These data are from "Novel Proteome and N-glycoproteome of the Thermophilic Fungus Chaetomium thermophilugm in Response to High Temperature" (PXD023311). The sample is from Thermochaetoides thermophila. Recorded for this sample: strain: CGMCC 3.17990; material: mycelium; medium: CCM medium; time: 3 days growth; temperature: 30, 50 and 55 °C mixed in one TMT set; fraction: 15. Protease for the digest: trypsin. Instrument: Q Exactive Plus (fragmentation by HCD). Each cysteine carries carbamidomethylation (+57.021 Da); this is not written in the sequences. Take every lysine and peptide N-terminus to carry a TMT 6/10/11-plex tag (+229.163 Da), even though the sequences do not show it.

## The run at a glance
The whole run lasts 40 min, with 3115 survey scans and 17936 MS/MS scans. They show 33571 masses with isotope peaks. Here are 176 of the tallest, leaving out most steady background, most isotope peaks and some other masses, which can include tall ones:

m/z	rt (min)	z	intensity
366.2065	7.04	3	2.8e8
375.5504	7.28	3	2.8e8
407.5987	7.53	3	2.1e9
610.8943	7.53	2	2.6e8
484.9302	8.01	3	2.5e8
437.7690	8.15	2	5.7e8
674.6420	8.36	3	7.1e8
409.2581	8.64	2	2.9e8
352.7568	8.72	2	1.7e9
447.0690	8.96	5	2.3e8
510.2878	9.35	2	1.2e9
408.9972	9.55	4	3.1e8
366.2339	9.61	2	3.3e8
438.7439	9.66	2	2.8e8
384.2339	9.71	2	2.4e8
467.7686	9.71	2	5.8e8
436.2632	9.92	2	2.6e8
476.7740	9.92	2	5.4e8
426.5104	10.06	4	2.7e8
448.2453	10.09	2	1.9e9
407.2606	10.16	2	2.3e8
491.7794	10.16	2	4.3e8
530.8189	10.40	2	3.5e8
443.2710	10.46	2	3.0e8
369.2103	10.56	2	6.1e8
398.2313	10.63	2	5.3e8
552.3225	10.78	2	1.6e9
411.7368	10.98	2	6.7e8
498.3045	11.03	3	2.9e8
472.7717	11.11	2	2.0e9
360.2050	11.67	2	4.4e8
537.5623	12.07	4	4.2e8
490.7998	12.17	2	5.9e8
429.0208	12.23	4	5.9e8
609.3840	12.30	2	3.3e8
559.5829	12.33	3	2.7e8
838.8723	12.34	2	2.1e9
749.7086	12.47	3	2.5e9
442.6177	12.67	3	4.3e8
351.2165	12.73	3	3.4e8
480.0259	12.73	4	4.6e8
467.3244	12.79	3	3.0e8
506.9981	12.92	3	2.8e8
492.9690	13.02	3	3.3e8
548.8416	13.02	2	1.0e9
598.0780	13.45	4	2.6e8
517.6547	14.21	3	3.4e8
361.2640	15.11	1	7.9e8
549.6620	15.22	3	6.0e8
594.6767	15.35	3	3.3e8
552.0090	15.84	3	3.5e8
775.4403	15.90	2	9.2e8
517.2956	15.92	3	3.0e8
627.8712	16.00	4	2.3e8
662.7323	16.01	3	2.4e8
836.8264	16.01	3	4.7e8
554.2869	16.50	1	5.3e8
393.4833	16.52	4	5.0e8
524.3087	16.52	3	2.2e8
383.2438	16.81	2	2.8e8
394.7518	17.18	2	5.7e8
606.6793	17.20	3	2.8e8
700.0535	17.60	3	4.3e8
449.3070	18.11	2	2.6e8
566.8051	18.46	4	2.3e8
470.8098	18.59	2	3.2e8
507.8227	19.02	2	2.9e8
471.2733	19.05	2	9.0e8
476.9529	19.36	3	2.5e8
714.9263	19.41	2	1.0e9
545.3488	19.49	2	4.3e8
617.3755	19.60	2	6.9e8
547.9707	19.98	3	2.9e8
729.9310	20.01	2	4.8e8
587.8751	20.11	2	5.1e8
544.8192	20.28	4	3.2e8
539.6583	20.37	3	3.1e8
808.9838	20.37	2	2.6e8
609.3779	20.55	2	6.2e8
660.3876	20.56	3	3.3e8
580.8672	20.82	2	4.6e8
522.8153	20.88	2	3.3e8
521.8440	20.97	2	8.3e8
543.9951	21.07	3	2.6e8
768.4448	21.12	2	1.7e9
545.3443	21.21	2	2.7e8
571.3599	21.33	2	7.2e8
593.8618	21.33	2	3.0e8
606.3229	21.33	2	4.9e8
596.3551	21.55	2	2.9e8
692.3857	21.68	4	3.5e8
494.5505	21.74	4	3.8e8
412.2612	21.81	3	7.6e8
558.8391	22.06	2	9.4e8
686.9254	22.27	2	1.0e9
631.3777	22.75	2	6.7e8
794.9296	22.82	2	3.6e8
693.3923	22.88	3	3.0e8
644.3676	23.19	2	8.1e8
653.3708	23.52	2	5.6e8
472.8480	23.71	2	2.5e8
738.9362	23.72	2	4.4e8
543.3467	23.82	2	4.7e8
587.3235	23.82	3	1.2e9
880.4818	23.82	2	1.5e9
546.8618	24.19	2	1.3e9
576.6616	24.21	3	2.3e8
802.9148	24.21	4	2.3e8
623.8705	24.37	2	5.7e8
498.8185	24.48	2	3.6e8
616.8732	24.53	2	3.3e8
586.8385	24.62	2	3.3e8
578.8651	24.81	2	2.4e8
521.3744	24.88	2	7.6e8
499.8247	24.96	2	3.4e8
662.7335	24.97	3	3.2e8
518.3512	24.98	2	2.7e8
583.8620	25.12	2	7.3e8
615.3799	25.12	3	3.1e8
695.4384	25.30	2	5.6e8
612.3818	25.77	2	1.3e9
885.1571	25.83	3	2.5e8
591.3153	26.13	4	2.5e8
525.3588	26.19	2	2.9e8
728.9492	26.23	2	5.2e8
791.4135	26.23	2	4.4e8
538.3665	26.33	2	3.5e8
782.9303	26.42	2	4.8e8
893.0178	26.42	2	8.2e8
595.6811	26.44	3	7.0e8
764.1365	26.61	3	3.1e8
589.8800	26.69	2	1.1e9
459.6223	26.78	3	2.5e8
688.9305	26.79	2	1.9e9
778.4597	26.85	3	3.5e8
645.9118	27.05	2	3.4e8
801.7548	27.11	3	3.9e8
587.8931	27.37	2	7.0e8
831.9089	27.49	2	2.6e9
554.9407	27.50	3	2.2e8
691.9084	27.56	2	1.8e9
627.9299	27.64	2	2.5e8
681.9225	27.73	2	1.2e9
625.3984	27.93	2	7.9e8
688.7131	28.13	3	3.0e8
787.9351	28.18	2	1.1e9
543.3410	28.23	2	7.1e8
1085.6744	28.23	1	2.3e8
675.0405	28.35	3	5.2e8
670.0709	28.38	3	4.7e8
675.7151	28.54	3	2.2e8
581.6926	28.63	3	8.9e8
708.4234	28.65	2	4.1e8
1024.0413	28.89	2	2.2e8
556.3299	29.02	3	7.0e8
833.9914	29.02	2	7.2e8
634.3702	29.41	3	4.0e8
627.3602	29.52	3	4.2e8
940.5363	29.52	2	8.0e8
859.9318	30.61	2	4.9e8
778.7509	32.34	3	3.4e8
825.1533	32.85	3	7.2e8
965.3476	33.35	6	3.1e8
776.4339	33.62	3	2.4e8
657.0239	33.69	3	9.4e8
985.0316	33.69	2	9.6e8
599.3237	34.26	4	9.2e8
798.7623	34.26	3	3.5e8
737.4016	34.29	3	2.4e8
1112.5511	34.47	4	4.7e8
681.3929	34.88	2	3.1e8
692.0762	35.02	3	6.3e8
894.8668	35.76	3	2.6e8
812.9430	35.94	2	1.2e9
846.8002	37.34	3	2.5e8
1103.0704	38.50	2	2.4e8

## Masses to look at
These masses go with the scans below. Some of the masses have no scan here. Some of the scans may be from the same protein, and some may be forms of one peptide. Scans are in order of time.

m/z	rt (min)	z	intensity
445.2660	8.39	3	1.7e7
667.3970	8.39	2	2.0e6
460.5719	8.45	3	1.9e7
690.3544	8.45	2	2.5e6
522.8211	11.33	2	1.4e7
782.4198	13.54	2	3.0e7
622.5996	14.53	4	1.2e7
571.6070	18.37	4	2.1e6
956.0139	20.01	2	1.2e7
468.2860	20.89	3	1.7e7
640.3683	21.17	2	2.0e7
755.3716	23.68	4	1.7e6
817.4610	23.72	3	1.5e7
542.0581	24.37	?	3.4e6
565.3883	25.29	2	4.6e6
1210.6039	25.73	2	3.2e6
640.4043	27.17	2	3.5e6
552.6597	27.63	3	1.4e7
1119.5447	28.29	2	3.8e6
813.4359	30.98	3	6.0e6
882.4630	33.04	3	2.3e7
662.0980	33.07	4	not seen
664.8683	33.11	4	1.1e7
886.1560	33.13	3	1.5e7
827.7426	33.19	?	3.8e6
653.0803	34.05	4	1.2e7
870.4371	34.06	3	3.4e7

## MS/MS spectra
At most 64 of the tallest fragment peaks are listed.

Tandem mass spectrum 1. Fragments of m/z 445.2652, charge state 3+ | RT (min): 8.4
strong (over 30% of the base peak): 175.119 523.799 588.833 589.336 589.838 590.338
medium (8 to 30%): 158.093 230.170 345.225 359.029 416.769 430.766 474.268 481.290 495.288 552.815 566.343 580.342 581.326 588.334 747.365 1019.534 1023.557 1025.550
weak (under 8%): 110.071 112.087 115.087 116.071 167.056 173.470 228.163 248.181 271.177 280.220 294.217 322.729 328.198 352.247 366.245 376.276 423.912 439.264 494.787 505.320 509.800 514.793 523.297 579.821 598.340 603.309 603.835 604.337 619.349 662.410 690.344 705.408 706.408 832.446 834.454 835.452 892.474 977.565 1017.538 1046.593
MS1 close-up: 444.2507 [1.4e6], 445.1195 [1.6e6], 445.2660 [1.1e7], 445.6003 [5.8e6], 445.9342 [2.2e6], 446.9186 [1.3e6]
Match: KGSEEGLR (confidence 0.99)
From: glutamate--tRNA ligase (CTHT_0024950, G0S5P0, Chaetomium thermophilum)
Peak assignments:
112.087 immonium R-NH3
158.093 y1-NH3
175.119 y1
230.170 intact tag
271.177 y2-NH3
294.217 b1^2+
322.729 b2^2+
328.198 y3-NH3
345.225 y3
366.245 b3^2+
430.766 b4^2+
439.264 prec-H2O^3+
474.268 y4
495.288 b5^2+
514.793 b6-H2O^2+
523.799 b6^2+
580.342 b7^2+
603.309 y5
690.344 y6
747.365 y7
1046.593 b6

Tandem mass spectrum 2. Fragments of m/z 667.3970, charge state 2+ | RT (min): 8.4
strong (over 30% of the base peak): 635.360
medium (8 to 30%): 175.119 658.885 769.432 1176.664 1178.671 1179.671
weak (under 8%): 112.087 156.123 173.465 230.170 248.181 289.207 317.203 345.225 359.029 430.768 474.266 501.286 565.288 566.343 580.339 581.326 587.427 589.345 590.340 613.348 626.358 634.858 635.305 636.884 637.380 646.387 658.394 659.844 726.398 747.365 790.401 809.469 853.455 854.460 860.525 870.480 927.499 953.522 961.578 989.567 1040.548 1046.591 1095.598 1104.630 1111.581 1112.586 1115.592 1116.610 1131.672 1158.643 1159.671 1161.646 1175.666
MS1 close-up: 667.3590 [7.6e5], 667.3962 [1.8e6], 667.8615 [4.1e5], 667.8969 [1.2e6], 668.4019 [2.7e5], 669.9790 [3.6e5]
Same neutral mass as scan 1, in a different charge state and at about the same time. The peaks in common include scan 1's b4^2+, b6, b7^2+, y1, y3, y4 and y7.
Match: KGSEEGLR (confidence 0.98)
From: glutamate--tRNA ligase (CTHT_0024950, G0S5P0, Chaetomium thermophilum)
Peak assignments:
112.087 immonium R-NH3
175.119 y1
230.170 intact tag
345.225 y3
430.768 b4^2+
474.266 y4
580.339 b7^2+
587.427 b1
658.394 prec-H2O^2+
658.885 prec-NH3^2+
747.365 y7
860.525 b4
961.578 a5
989.567 b5
1046.591 b6
1131.672 a7
1159.671 b7

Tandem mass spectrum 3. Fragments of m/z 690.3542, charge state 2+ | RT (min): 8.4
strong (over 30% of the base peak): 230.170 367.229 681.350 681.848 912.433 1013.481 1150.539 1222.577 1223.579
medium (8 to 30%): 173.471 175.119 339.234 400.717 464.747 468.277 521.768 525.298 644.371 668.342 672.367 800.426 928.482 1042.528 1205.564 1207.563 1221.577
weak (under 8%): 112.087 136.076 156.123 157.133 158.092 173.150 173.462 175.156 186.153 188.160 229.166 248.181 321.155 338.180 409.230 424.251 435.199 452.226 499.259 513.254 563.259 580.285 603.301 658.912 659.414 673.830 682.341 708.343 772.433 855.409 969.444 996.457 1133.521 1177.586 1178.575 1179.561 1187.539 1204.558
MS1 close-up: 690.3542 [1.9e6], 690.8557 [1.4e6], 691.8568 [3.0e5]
Match: HTGFQQNYR (confidence 0.99)
From: Elongation factor Tu (CTHT_0065730, G0SGB5, Chaetomium thermophilum)
Peak assignments:
112.087 immonium R-NH3
136.076 immonium Y
158.092 y1-NH3
175.119 y1
230.170 intact tag
321.155 y2-NH3
338.180 y2
339.234 a1
367.229 b1
400.717 b5^2+
435.199 y3-NH3
452.226 y3
464.747 b6^2+
468.277 b2
513.254 b7-NH3^2+
521.768 b7^2+
525.298 b3
563.259 y4-NH3
580.285 y4
603.301 b8^2+
644.371 a4
672.367 b4
681.350 prec-H2O^2+
681.848 prec-NH3^2+
708.343 y5
772.433 a5
800.426 b5
855.409 y6
912.433 y7
928.482 b6
996.457 y8-NH3
1013.481 y8
1042.528 b7

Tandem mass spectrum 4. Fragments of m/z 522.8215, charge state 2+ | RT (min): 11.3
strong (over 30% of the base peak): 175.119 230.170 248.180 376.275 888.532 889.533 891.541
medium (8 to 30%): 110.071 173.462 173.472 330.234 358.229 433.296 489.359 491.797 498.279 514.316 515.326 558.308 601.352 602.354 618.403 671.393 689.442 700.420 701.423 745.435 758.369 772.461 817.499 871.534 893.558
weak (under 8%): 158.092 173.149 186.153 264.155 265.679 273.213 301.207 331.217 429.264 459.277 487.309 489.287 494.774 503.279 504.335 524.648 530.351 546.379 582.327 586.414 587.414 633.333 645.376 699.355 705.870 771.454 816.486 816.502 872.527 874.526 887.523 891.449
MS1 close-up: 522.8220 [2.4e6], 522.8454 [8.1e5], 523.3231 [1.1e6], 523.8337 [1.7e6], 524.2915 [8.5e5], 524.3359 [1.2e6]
Match: AGGSVVAVR (confidence 0.85)
From: non-specific serine/threonine protein kinase (CTHT_0073340, G0SHT9, Chaetomium thermophilum)
Peak assignments:
158.092 y1-NH3
175.119 y1
230.170 intact tag
273.213 a1
301.207 b1
330.234 a2
358.229 b2
601.352 b5
700.420 b6
771.454 b7

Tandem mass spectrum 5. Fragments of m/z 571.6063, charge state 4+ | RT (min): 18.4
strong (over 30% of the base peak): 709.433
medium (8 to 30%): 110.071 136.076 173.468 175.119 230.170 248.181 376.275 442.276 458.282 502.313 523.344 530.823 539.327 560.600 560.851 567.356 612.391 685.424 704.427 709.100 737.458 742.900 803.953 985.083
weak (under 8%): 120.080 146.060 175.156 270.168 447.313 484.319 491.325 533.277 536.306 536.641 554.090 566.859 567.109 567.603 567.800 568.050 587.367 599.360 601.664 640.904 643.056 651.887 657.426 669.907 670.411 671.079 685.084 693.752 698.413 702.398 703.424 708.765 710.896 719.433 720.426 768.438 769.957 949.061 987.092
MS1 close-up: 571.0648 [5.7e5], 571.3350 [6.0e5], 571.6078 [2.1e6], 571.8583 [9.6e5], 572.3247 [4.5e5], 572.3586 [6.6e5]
Match: no confident match

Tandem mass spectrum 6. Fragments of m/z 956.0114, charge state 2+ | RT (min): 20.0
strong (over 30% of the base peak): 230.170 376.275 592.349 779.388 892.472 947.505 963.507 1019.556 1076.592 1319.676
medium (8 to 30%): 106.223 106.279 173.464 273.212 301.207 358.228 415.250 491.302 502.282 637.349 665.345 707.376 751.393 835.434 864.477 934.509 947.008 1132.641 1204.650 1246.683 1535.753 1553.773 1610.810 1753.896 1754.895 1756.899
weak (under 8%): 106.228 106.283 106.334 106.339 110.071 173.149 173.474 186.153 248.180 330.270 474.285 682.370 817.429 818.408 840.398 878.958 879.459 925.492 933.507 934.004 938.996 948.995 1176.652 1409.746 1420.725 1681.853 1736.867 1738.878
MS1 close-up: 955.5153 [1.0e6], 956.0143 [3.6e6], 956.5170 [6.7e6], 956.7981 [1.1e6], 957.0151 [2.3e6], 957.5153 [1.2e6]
Match: AGGSYNLALQDTDK (confidence 0.99)
From: glutamate--tRNA ligase (CTHT_0024950, G0S5P0, Chaetomium thermophilum)
Peak assignments:
230.170 intact tag
273.212 a1
301.207 b1
358.228 b2
376.275 y1
415.250 b3
474.285 a4
491.302 y2
502.282 b4
592.349 y3
637.349 a5
665.345 b5
707.376 y4
751.393 a6
779.388 b6
817.429 y5-H2O
818.408 y5-NH3
835.434 y5
864.477 a7
892.472 b7
947.008 prec-H2O^2+
947.505 prec-NH3^2+
963.507 b8
1019.556 y7
1076.592 b9
1132.641 y8
1176.652 a10
1204.650 b10
1246.683 y9
1319.676 b11
1409.746 y10
1420.725 b12
1535.753 b13
1610.810 y13

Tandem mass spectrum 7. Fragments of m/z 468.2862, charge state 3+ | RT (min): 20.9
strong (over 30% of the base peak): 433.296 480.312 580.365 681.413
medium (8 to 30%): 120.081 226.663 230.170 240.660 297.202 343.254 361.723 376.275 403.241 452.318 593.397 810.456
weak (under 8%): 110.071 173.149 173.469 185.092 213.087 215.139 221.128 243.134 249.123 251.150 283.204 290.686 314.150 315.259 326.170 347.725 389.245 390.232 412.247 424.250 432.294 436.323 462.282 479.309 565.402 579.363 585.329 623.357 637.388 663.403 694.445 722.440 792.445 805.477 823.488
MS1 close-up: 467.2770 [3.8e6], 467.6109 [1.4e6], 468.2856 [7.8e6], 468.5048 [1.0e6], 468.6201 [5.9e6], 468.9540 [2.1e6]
Match: IHLETFGK (confidence 0.99)
From: Pre-mRNA-splicing factor RSE1 (CTHT_0024090, G0S5A2, Chaetomium thermophilum)
Peak assignments:
110.071 immonium H
120.081 immonium F
215.139 LE-CO internal
221.128 TF-CO internal
230.170 intact tag
240.660 b2^2+
243.134 LE internal
249.123 TF internal
251.150 HL internal
290.686 y3^2+
297.202 b3^2+
315.259 a1
343.254 b1
361.723 b4^2+
376.275 y1
403.241 b5-H2O^2+
412.247 b5^2+
433.296 y2
452.318 a2
480.312 b2
565.402 a3
580.365 y3
593.397 b3
663.403 y4-H2O
681.413 y4
694.445 a4
722.440 b4
792.445 y5-H2O
805.477 b5-H2O
810.456 y5
823.488 b5

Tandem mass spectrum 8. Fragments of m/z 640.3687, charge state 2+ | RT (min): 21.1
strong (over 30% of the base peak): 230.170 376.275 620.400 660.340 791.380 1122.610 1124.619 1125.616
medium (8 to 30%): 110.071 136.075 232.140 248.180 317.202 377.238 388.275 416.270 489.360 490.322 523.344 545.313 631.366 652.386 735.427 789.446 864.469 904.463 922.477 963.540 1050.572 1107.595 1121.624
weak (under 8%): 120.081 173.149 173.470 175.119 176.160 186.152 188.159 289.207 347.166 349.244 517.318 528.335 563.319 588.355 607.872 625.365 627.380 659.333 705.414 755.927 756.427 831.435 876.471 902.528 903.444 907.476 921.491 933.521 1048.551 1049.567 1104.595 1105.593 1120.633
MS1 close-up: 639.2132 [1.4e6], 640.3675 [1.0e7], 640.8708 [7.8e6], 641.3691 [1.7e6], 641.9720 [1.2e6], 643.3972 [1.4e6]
Match: SVEDMIK (confidence 0.99)
From: Protein disulfide-isomerase (CTHT_0067360, G0SGS2, Chaetomium thermophilum)
Peak assignments:
230.170 intact tag
289.207 a1
317.202 b1
376.275 y1
388.275 a2
416.270 b2
489.360 y2
517.318 a3
545.313 b3
620.400 y3
631.366 prec-H2O^2+
660.340 b4
735.427 y4
791.380 b5
864.469 y5
876.471 a6
904.463 b6
963.540 y6

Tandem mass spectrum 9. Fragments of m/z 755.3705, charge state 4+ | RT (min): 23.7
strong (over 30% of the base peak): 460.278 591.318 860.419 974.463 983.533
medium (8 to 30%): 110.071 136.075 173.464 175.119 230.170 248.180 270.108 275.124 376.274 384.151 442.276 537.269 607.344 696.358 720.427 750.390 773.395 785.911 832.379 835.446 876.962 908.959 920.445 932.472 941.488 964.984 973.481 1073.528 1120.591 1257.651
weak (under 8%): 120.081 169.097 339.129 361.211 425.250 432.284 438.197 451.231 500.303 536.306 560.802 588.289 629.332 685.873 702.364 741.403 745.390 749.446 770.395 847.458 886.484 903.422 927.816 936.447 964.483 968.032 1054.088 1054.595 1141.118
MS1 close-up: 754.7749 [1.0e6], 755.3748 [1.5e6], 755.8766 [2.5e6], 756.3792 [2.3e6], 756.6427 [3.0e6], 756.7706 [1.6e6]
Match: MVMPGDNVEM[Oxidation]VAEIHHPIAMEPGLR (confidence 0.90)
From: Elongation factor Tu (CTHT_0065730, G0SGB5, Chaetomium thermophilum)
Peak assignments:
110.071 immonium H
175.119 y1
230.170 intact tag
270.108 PGD internal
275.124 HH internal
361.211 b1
384.151 PGDN internal
425.250 y4-NH3
432.284 a2
442.276 y4
451.231 AEIH internal
460.278 b2
560.802 y10^2+
591.318 b3
629.332 y11^2+
685.873 y12^2+
702.364 y6
745.390 b5
750.390 y13^2+
773.395 y7
785.911 y14^2+
835.446 y15^2+
860.419 b6
876.962 y16-CH4SO^2+
886.484 y8
908.959 y16^2+
941.488 y17-CH4SO^2+
964.483 y17-H2O^2+
964.984 y17-H2O^2+ 13C
973.481 y17^2+
974.463 b7
983.533 y9
1073.528 b8
1120.591 y10
1257.651 y11

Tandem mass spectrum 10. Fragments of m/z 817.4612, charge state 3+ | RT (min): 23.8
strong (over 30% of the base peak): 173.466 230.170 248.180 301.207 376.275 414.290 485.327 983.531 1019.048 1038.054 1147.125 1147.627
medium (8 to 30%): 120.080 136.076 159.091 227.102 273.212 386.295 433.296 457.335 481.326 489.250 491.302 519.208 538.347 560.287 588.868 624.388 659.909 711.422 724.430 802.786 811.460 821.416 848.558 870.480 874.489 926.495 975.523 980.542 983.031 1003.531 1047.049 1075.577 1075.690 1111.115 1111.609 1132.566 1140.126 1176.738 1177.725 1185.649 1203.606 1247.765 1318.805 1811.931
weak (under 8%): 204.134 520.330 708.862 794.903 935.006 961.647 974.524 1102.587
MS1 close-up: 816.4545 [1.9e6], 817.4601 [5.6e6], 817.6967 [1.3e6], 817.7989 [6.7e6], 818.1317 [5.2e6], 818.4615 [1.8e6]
Match: ALAPEYEEAATNLKDK (confidence 0.99)
From: Protein disulfide-isomerase (CTHT_0067360, G0SGS2, Chaetomium thermophilum)
Peak assignments:
136.076 immonium Y
227.102 PE internal
230.170 intact tag
273.212 a1
301.207 b1
376.275 y1
386.295 a2
414.290 b2
457.335 a3
481.326 y4^2+
485.327 b3
491.302 y2
519.208 PEYE internal
538.347 y5^2+
588.868 y6^2+
624.388 y7^2+
659.909 y8^2+
711.422 b5
724.430 y9^2+
811.460 prec-H2O^3+
848.558 y3
870.480 y11^2+
874.489 b6
926.495 y12-NH3^2+
935.006 y12^2+
961.647 y4
974.524 y13-H2O^2+
980.542 b14^2+
983.531 y13^2+
1003.531 b7
1019.048 y14^2+
1038.054 b15^2+
1075.690 y5
1132.566 b8
1176.738 y6
1203.606 b9
1247.765 y7
1318.805 y8

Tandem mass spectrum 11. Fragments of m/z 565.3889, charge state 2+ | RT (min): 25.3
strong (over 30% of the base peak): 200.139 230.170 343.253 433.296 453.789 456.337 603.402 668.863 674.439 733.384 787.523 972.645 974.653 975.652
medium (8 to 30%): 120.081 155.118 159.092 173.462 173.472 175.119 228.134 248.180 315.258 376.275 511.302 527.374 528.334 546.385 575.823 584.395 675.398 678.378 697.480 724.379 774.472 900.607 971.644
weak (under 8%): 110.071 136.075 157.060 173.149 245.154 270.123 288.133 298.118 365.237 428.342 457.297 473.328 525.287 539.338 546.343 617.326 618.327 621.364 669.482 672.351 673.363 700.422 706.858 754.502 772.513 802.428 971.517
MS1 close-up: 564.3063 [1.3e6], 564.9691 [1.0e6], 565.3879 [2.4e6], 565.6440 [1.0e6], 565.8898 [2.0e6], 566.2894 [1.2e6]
Match: LLAGIGK (confidence 0.99)
From: Pre-mRNA-splicing factor RSE1 (CTHT_0024090, G0S5A2, Chaetomium thermophilum)
Peak assignments:
228.134 GIG internal
230.170 intact tag
315.258 a1
343.253 b1
376.275 y1
428.342 a2
433.296 y2
456.337 b2
527.374 b3
546.385 y3
584.395 b4
603.402 y4
669.482 a5
674.439 y5
697.480 b5
754.502 b6
787.523 y6

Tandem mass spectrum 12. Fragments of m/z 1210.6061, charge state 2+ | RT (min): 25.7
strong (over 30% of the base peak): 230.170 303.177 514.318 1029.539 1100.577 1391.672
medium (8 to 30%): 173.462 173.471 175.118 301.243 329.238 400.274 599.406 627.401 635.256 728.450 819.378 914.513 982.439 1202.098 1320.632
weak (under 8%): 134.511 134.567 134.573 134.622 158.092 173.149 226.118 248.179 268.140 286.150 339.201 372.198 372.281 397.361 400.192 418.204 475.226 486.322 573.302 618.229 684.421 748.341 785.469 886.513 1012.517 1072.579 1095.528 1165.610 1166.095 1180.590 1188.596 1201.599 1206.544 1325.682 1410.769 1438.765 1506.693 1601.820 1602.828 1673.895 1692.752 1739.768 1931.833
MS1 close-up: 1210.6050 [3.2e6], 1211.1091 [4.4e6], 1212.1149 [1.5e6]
Match: VANLTGEDAPQIYAICGN[Deamidated]GAR (confidence 0.99)
From: Pre-mRNA-splicing factor RSE1 (CTHT_0024090, G0S5A2, Chaetomium thermophilum)
Peak assignments:
158.092 y1-NH3
175.118 y1
226.118 PQ internal
230.170 intact tag
286.150 y3-NH3
301.243 a1
303.177 y3
329.238 b1
339.201 PQI internal
372.281 a2
400.192 y4-H2O
400.274 b2
418.204 y4
475.226 y5
486.322 a3
514.318 b3
573.302 PQIYA internal
599.406 a4
618.229 y6-NH3
627.401 b4
635.256 y6
728.450 b5
748.341 y7
785.469 b6
819.378 y8
886.513 a7
914.513 b7
982.439 y9
1012.517 b8-NH3
1029.539 b8
1072.579 a9
1095.528 y10
1100.577 b9
1201.599 prec-H2O^2+
1202.098 prec-NH3^2+
1206.544 y11-NH3
1320.632 y12
1325.682 b11
1391.672 y13
1410.769 a12
1438.765 b12
1506.693 y14
1601.820 b13
1602.828 b13 13C
1692.752 y16

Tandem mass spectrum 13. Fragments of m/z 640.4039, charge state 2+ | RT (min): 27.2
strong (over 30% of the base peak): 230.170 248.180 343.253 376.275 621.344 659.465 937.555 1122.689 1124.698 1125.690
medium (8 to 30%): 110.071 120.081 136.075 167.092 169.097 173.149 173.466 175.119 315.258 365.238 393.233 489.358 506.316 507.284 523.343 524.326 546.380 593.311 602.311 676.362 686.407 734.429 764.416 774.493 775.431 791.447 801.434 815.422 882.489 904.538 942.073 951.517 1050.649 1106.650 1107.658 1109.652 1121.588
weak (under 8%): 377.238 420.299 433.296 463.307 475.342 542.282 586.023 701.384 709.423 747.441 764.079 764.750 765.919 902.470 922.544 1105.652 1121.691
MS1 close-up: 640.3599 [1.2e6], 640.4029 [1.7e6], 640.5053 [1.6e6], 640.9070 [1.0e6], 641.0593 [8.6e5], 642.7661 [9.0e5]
Match: IYDLGLK (confidence 0.99)
From: Pre-mRNA-splicing factor RSE1 (CTHT_0024090, G0S5A2, Chaetomium thermophilum)
Peak assignments:
136.075 immonium Y
230.170 intact tag
315.258 a1
343.253 b1
376.275 y1
489.358 y2
506.316 b2
546.380 y3
621.344 b3
659.465 y4
734.429 b4
774.493 y5
791.447 b5
904.538 b6
937.555 y6

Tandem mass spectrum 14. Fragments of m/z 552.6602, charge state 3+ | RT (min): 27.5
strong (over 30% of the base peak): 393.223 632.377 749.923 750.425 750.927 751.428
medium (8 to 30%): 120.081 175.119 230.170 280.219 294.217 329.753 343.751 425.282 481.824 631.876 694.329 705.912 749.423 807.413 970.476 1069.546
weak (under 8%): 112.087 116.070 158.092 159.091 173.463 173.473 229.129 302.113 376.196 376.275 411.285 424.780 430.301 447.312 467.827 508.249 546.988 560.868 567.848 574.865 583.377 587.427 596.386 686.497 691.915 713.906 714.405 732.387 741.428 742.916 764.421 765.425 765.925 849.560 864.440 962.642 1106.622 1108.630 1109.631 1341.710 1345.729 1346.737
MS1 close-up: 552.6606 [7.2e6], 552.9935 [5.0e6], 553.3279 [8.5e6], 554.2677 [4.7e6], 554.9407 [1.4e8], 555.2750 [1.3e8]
Match: KVYIWDFAR (confidence 0.99)
From: glutamate--tRNA ligase (CTHT_0024950, G0S5P0, Chaetomium thermophilum)
Peak assignments:
112.087 immonium R-NH3
120.081 immonium F
158.092 y1-NH3
159.091 immonium W
175.119 y1
229.129 y2-NH3
230.170 intact tag
294.217 b1^2+
302.113 WD internal
343.751 b2^2+
376.196 y3-NH3
393.223 y3
425.282 b3^2+
481.824 b4^2+
508.249 y4
546.988 prec-NH3^3+
574.865 b5^2+
587.427 b1
632.377 b6^2+
686.497 b2
694.329 y5
705.912 b7^2+
741.428 b8^2+
807.413 y6
849.560 b3
962.642 b4
970.476 y7
1069.546 y8

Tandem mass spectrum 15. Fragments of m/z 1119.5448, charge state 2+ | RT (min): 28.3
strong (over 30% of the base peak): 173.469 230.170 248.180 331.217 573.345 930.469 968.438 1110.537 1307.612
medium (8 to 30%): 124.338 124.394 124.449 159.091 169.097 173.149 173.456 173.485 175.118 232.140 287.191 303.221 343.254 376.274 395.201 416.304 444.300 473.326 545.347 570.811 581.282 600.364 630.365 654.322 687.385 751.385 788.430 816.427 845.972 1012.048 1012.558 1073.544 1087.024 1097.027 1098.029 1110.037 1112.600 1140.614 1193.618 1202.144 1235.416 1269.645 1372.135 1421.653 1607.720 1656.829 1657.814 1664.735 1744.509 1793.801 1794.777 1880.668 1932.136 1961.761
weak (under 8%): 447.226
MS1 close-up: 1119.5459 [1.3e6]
Match: TIEGGENPLEGCGIWYGR at M+1 (confidence 0.99)
From: Altered inheritance of mitochondria protein 32 (CTHT_0067630, G0SGU7, Chaetomium thermophilum)
Peak assignments:
159.091 immonium W
175.118 y1
230.170 intact tag
232.140 y2
303.221 a1
331.217 b1
395.201 y3
416.304 a2
444.300 b2
545.347 a3
573.345 b3
581.282 y4
630.365 b4
687.385 b5
751.385 y6
788.430 a6
816.427 b6
930.469 b7
968.438 y8
1110.037 prec-H2O^2+
1110.537 prec-NH3^2+
1140.614 b9
1269.645 b10
1307.612 y11
1421.653 y12
1607.720 y14
1664.735 y15
1793.801 y16

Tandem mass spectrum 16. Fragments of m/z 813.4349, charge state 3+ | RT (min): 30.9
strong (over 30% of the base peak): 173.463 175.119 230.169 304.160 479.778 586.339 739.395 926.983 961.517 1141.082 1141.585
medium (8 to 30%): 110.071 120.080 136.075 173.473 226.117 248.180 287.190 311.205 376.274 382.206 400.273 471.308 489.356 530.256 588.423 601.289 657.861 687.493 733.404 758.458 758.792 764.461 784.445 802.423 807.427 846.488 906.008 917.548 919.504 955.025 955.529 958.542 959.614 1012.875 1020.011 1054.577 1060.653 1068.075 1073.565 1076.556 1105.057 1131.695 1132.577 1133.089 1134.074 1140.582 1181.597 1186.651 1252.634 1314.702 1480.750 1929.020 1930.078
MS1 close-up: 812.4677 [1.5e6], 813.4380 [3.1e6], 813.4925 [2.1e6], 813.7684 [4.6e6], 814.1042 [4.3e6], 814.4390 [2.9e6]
Match: GLAN[Deamidated]FLDYGAIDKAPEER (confidence 0.99)
From: Elongation factor Tu (CTHT_0065730, G0SGB5, Chaetomium thermophilum)
Peak assignments:
120.080 immonium F
136.075 immonium Y
175.119 y1
230.169 intact tag
287.190 b1
304.160 y2
400.273 b2
471.308 b3
479.778 y6^2+
530.256 y4
586.339 b4
601.289 y5
657.861 y10^2+
733.404 b5
739.395 y11^2+
807.427 prec-H2O^3+
846.488 b6
919.504 b13^2+
926.983 y14^2+
955.025 b14^2+
955.529 b14^2+ 13C
958.542 y6
961.517 b7
1020.011 y16^2+
1068.075 b16^2+
1073.565 y7
1076.556 y17^2+
1132.577 b17^2+
1181.597 b9
1186.651 y8
1252.634 b10
1314.702 y10
1480.750 b12

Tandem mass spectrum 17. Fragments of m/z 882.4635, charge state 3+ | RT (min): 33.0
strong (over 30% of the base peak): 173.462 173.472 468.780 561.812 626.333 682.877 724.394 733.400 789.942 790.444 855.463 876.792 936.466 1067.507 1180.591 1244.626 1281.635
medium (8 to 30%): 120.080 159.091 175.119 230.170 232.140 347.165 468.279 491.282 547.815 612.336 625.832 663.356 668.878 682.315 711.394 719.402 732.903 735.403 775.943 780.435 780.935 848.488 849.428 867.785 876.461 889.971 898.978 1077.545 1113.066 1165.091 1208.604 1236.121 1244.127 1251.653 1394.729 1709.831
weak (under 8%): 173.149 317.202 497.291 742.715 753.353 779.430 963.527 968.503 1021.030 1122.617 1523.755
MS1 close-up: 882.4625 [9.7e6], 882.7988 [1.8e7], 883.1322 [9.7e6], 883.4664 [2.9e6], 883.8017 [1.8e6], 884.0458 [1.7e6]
Match: SFKDGEEITLMSWGNAFVR (confidence 0.99)
From: glutamate--tRNA ligase (CTHT_0024950, G0S5P0, Chaetomium thermophilum)
Peak assignments:
120.080 immonium F
159.091 immonium W
175.119 y1
230.170 intact tag
317.202 b1
468.780 b4^2+
497.291 b5^2+
561.812 b6^2+
626.333 b7^2+
663.356 y6
682.877 b8^2+
724.394 b9-H2O^2+
733.400 b9^2+
780.935 b10-H2O^2+
789.942 b10^2+
790.444 b10^2+ 13C
849.428 y7
855.463 b11^2+
876.461 prec-H2O^3+
876.792 prec-NH3^3+
889.971 b12-H2O^2+
898.978 b12^2+
936.466 y8
1067.507 y9
1077.545 b15^2+
1113.066 b16^2+
1122.617 b6
1165.091 y18^2+
1180.591 y10
1251.653 b7
1281.635 y11
1394.729 y12
1523.755 y13
1709.831 y15

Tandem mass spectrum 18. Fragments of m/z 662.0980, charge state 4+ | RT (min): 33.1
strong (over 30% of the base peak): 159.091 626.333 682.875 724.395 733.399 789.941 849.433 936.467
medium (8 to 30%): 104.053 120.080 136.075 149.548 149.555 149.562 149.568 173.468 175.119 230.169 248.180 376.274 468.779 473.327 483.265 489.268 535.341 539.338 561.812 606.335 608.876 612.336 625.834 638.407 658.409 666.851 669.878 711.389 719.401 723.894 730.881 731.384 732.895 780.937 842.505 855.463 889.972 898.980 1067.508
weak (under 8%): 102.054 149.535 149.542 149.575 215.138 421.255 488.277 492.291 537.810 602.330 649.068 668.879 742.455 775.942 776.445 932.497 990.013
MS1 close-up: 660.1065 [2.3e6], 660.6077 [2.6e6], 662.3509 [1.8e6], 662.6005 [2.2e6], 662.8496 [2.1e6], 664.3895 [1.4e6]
The same neutral mass as scan 17, in a different charge state and at about the same time. Shared peaks include scan 17's b9^2+, b10^2+, b11^2+, b12^2+, y1, y7, y8 and y9.
Match: SFKDGEEITLMSWGNAFVR (confidence 0.99)
From: glutamate--tRNA ligase (CTHT_0024950, G0S5P0, Chaetomium thermophilum)
Peak assignments:
102.054 immonium E
104.053 immonium M
120.080 immonium F
159.091 immonium W
175.119 y1
215.138 IT internal
230.169 intact tag
421.255 y3
468.779 b4^2+
492.291 y4
561.812 b6^2+
606.335 y5
626.333 b7^2+
682.875 b8^2+
724.395 b9-H2O^2+
733.399 b9^2+
780.937 b10-H2O^2+
789.941 b10^2+
849.433 y7
855.463 b11^2+
889.972 b12-H2O^2+
898.980 b12^2+
936.467 y8
1067.508 y9

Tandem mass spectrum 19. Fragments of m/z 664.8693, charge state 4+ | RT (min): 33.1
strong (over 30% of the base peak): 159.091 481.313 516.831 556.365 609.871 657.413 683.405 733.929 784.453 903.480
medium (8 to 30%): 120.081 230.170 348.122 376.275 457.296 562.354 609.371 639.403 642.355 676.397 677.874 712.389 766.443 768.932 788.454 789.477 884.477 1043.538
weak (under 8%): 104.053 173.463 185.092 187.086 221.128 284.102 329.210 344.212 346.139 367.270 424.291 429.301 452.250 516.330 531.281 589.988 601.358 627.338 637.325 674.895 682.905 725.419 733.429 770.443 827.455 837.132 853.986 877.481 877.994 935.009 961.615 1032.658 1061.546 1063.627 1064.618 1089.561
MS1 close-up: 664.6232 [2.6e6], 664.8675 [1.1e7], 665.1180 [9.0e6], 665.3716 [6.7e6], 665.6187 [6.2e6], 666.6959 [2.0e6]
Match: NIVTMDWTTFWANNKK (confidence 0.99)
From: glutamate--tRNA ligase (CTHT_0024950, G0S5P0, Chaetomium thermophilum)
Peak assignments:
104.053 immonium M
120.081 immonium F
159.091 immonium W
230.170 intact tag
344.212 b1
348.122 TMD internal
367.270 y2^2+
376.275 y1
424.291 y3^2+
429.301 a2
457.296 b2
481.313 y4^2+
516.831 y5^2+
556.365 b3
601.358 y6-NH3^2+
609.871 y6^2+
639.403 b4-H2O
657.413 b4
674.895 y7-NH3^2+
683.405 y7^2+
725.419 y8-NH3^2+
733.929 y8^2+
770.443 b5-H2O
784.453 y9^2+
788.454 b5
903.480 b6
935.009 y11^2+
961.615 y4
1032.658 y5
1089.561 b7

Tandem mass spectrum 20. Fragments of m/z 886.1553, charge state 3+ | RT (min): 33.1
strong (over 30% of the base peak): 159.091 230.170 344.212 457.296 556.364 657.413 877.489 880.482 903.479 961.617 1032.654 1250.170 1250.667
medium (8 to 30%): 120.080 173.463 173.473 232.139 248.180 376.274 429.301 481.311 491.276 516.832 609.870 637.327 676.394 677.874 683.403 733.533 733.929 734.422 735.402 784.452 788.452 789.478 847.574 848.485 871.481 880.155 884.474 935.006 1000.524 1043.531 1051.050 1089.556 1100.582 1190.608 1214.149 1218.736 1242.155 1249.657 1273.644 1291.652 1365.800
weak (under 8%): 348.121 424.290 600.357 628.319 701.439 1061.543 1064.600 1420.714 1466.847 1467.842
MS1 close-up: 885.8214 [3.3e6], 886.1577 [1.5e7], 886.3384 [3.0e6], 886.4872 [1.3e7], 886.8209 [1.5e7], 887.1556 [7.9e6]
The same neutral mass as scan 19, in a different charge state and at about the same time. The peaks in common include scan 19's y4^2+, y5, y5^2+, y6^2+, y7^2+, y8^2+, y9^2+ and y11^2+.
Match: NIVTMDWTTFWANNKK (confidence 0.99)
From: glutamate--tRNA ligase (CTHT_0024950, G0S5P0, Chaetomium thermophilum)
Peak assignments:
120.080 immonium F
159.091 immonium W
230.170 intact tag
344.212 b1
348.121 TMD internal
376.274 y1
424.290 y3^2+
429.301 a2
457.296 b2
481.311 y4^2+
516.832 y5^2+
556.364 b3
609.870 y6^2+
657.413 b4
683.403 y7^2+
733.533 y2
733.929 y8^2+
784.452 y9^2+
788.452 b5
847.574 y3
877.489 y10^2+
880.155 prec-H2O^3+
880.482 prec-NH3^3+
903.479 b6
935.006 y11^2+
961.617 y4
1000.524 y12^2+
1032.654 y5
1051.050 y13^2+
1089.556 b7
1100.582 y14^2+
1190.608 b8
1218.736 y6
1273.644 b9-H2O
1291.652 b9
1365.800 y7
1420.714 b10-H2O
1466.847 y8
1467.842 y8 13C

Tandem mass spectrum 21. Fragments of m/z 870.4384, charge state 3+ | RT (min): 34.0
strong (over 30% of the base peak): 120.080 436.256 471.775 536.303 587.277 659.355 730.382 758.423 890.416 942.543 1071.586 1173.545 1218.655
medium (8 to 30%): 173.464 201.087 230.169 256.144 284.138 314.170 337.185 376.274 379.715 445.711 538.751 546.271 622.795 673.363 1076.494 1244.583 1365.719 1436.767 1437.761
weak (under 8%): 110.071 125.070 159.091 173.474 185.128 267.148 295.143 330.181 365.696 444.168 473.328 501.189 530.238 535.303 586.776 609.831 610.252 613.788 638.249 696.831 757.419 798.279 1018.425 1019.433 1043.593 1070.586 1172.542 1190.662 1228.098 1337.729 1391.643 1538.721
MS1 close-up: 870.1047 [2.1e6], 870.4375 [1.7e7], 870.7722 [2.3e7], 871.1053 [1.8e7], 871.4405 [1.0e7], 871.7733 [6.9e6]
Match: SNDLVLAEFFAPWCGHCK (confidence 0.99)
From: Protein disulfide-isomerase (CTHT_0067360, G0SGS2, Chaetomium thermophilum)
Peak assignments:
110.071 immonium H
120.080 immonium F
159.091 immonium W
185.128 LA internal
201.087 AE internal
230.169 intact tag
256.144 PW-CO internal
267.148 FF-CO internal
284.138 PW internal
295.143 FF internal
314.170 LAE internal
337.185 y3^2+
365.696 y4^2+
376.274 y1
444.168 PWC internal
445.711 y5^2+
501.189 PWCG internal
530.238 y6-NH3^2+
536.303 y2
538.751 y6^2+
546.271 b3
587.277 y7^2+
622.795 y8^2+
638.249 PWCGH internal
659.355 b4
673.363 y3
730.382 y4
758.423 b5
798.279 PWCGHC internal
890.416 y5
942.543 b7
1043.593 a8
1071.586 b8
1076.494 y6
1173.545 y7
1190.662 a9
1218.655 b9
1244.583 y8
1337.729 a10
1365.719 b10
1391.643 y9
1436.767 b11
1437.761 b11 13C
1538.721 y10

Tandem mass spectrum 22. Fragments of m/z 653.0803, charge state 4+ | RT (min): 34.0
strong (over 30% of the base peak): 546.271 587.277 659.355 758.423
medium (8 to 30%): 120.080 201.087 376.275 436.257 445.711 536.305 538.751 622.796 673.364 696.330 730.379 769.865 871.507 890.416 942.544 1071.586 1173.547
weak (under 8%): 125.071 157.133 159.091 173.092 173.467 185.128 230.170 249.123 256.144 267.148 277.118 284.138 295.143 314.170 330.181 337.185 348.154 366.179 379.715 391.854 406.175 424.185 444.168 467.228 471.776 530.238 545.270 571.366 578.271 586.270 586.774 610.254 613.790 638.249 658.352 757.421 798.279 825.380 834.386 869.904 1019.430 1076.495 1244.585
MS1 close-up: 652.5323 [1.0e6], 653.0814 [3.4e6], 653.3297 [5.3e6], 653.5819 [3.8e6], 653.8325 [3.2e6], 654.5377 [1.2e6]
Same neutral mass as scan 21, in a different charge state and at about the same time. The peaks in common include that scan's y5, y5^2+, y6, y6^2+, y7, y7^2+, y8 and y8^2+.
Match: SNDLVLAEFFAPWCGHCK (confidence 0.99)
From: Protein disulfide-isomerase (CTHT_0067360, G0SGS2, Chaetomium thermophilum)
Peak assignments:
120.080 immonium F
157.133 LA-CO internal
159.091 immonium W
173.092 AE-CO internal
185.128 LA internal
201.087 AE internal
230.170 intact tag
249.123 EF-CO internal
256.144 PW-CO internal
267.148 FF-CO internal
277.118 EF internal
284.138 PW internal
295.143 FF internal
314.170 LAE internal
337.185 y3^2+
348.154 AEF internal
366.179 FFA internal
376.275 y1
391.854 y7^3+
406.175 EFF-H2O internal
424.185 EFF internal
444.168 PWC internal
445.711 y5^2+
530.238 y6-NH3^2+
536.305 y2
538.751 y6^2+
546.271 b3
587.277 y7^2+
622.796 y8^2+
638.249 PWCGH internal
659.355 b4
673.364 y3
696.330 y9^2+
730.379 y4
758.423 b5
769.865 y10^2+
798.279 PWCGHC internal
825.380 y11-H2O^2+
834.386 y11^2+
869.904 y12^2+
871.507 b6
890.416 y5
942.544 b7
1071.586 b8
1076.495 y6
1173.547 y7
1244.585 y8

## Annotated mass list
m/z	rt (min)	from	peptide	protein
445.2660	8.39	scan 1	KGSEEGLR	glutamate--tRNA ligase (G0S5P0)
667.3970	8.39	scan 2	KGSEEGLR	glutamate--tRNA ligase (G0S5P0)
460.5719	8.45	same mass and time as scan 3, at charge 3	HTGFQQNYR	Elongation factor Tu (G0SGB5)
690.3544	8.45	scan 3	HTGFQQNYR	Elongation factor Tu (G0SGB5)
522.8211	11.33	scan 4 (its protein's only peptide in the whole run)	AGGSVVAVR	non-specific serine/threonine protein kinase (G0SHT9) (rests on one peptide)
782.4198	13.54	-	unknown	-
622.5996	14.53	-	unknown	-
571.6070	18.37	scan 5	unknown	-
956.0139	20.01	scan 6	AGGSYNLALQDTDK	glutamate--tRNA ligase (G0S5P0)
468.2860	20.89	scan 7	IHLETFGK	Pre-mRNA-splicing factor RSE1 (G0S5A2)
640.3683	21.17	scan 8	SVEDMIK	Protein disulfide-isomerase (G0SGS2)
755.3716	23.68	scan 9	MVMPGDNVEM[Oxidation]VAEIHHPIAMEPGLR	Elongation factor Tu (G0SGB5)
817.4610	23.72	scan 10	ALAPEYEEAATNLKDK	Protein disulfide-isomerase (G0SGS2)
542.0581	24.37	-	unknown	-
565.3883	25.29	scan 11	LLAGIGK	Pre-mRNA-splicing factor RSE1 (G0S5A2)
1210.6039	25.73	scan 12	VANLTGEDAPQIYAICGN[Deamidated]GAR	Pre-mRNA-splicing factor RSE1 (G0S5A2)
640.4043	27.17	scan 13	IYDLGLK	Pre-mRNA-splicing factor RSE1 (G0S5A2)
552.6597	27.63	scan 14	KVYIWDFAR	glutamate--tRNA ligase (G0S5P0)
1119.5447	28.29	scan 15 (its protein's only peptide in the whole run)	TIEGGENPLEGCGIWYGR at M+1	Altered inheritance of mitochondria protein 32 (G0SGU7) (rests on one peptide)
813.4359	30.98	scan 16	GLAN[Deamidated]FLDYGAIDKAPEER	Elongation factor Tu (G0SGB5)
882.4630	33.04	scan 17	SFKDGEEITLMSWGNAFVR	glutamate--tRNA ligase (G0S5P0)
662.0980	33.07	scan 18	SFKDGEEITLMSWGNAFVR	glutamate--tRNA ligase (G0S5P0)
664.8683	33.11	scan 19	NIVTMDWTTFWANNKK	glutamate--tRNA ligase (G0S5P0)
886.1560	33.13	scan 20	NIVTMDWTTFWANNKK	glutamate--tRNA ligase (G0S5P0)
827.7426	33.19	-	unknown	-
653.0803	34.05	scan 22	SNDLVLAEFFAPWCGHCK	Protein disulfide-isomerase (G0SGS2)
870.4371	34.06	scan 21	SNDLVLAEFFAPWCGHCK	Protein disulfide-isomerase (G0SGS2)

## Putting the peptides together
- Scans 1, 2, 6, 14, 17, 18, 19 and 20: 5 peptides of glutamate--tRNA ligase (CTHT_0024950, G0S5P0, Chaetomium thermophilum). These scans cover residues 106-119, 252-259, 342-350, 408-423 and 488-506 of its 637 residues.
- Scans 3, 9 and 16: 3 peptides of Elongation factor Tu (CTHT_0065730, G0SGB5, Chaetomium thermophilum). These scans cover residues 82-99, 365-373 and 400-424 of its 444 residues.
- Scans 7, 11, 12 and 13: 4 peptides of Pre-mRNA-splicing factor RSE1 (CTHT_0024090, G0S5A2, Chaetomium thermophilum). These scans cover residues 109-116, 432-452, 955-961 and 965-971 of its 1213 residues.
- Scans 8, 10, 21 and 22: 3 peptides of Protein disulfide-isomerase (CTHT_0067360, G0SGS2, Chaetomium thermophilum). These scans cover residues 37-70 and 452-458 of its 519 residues.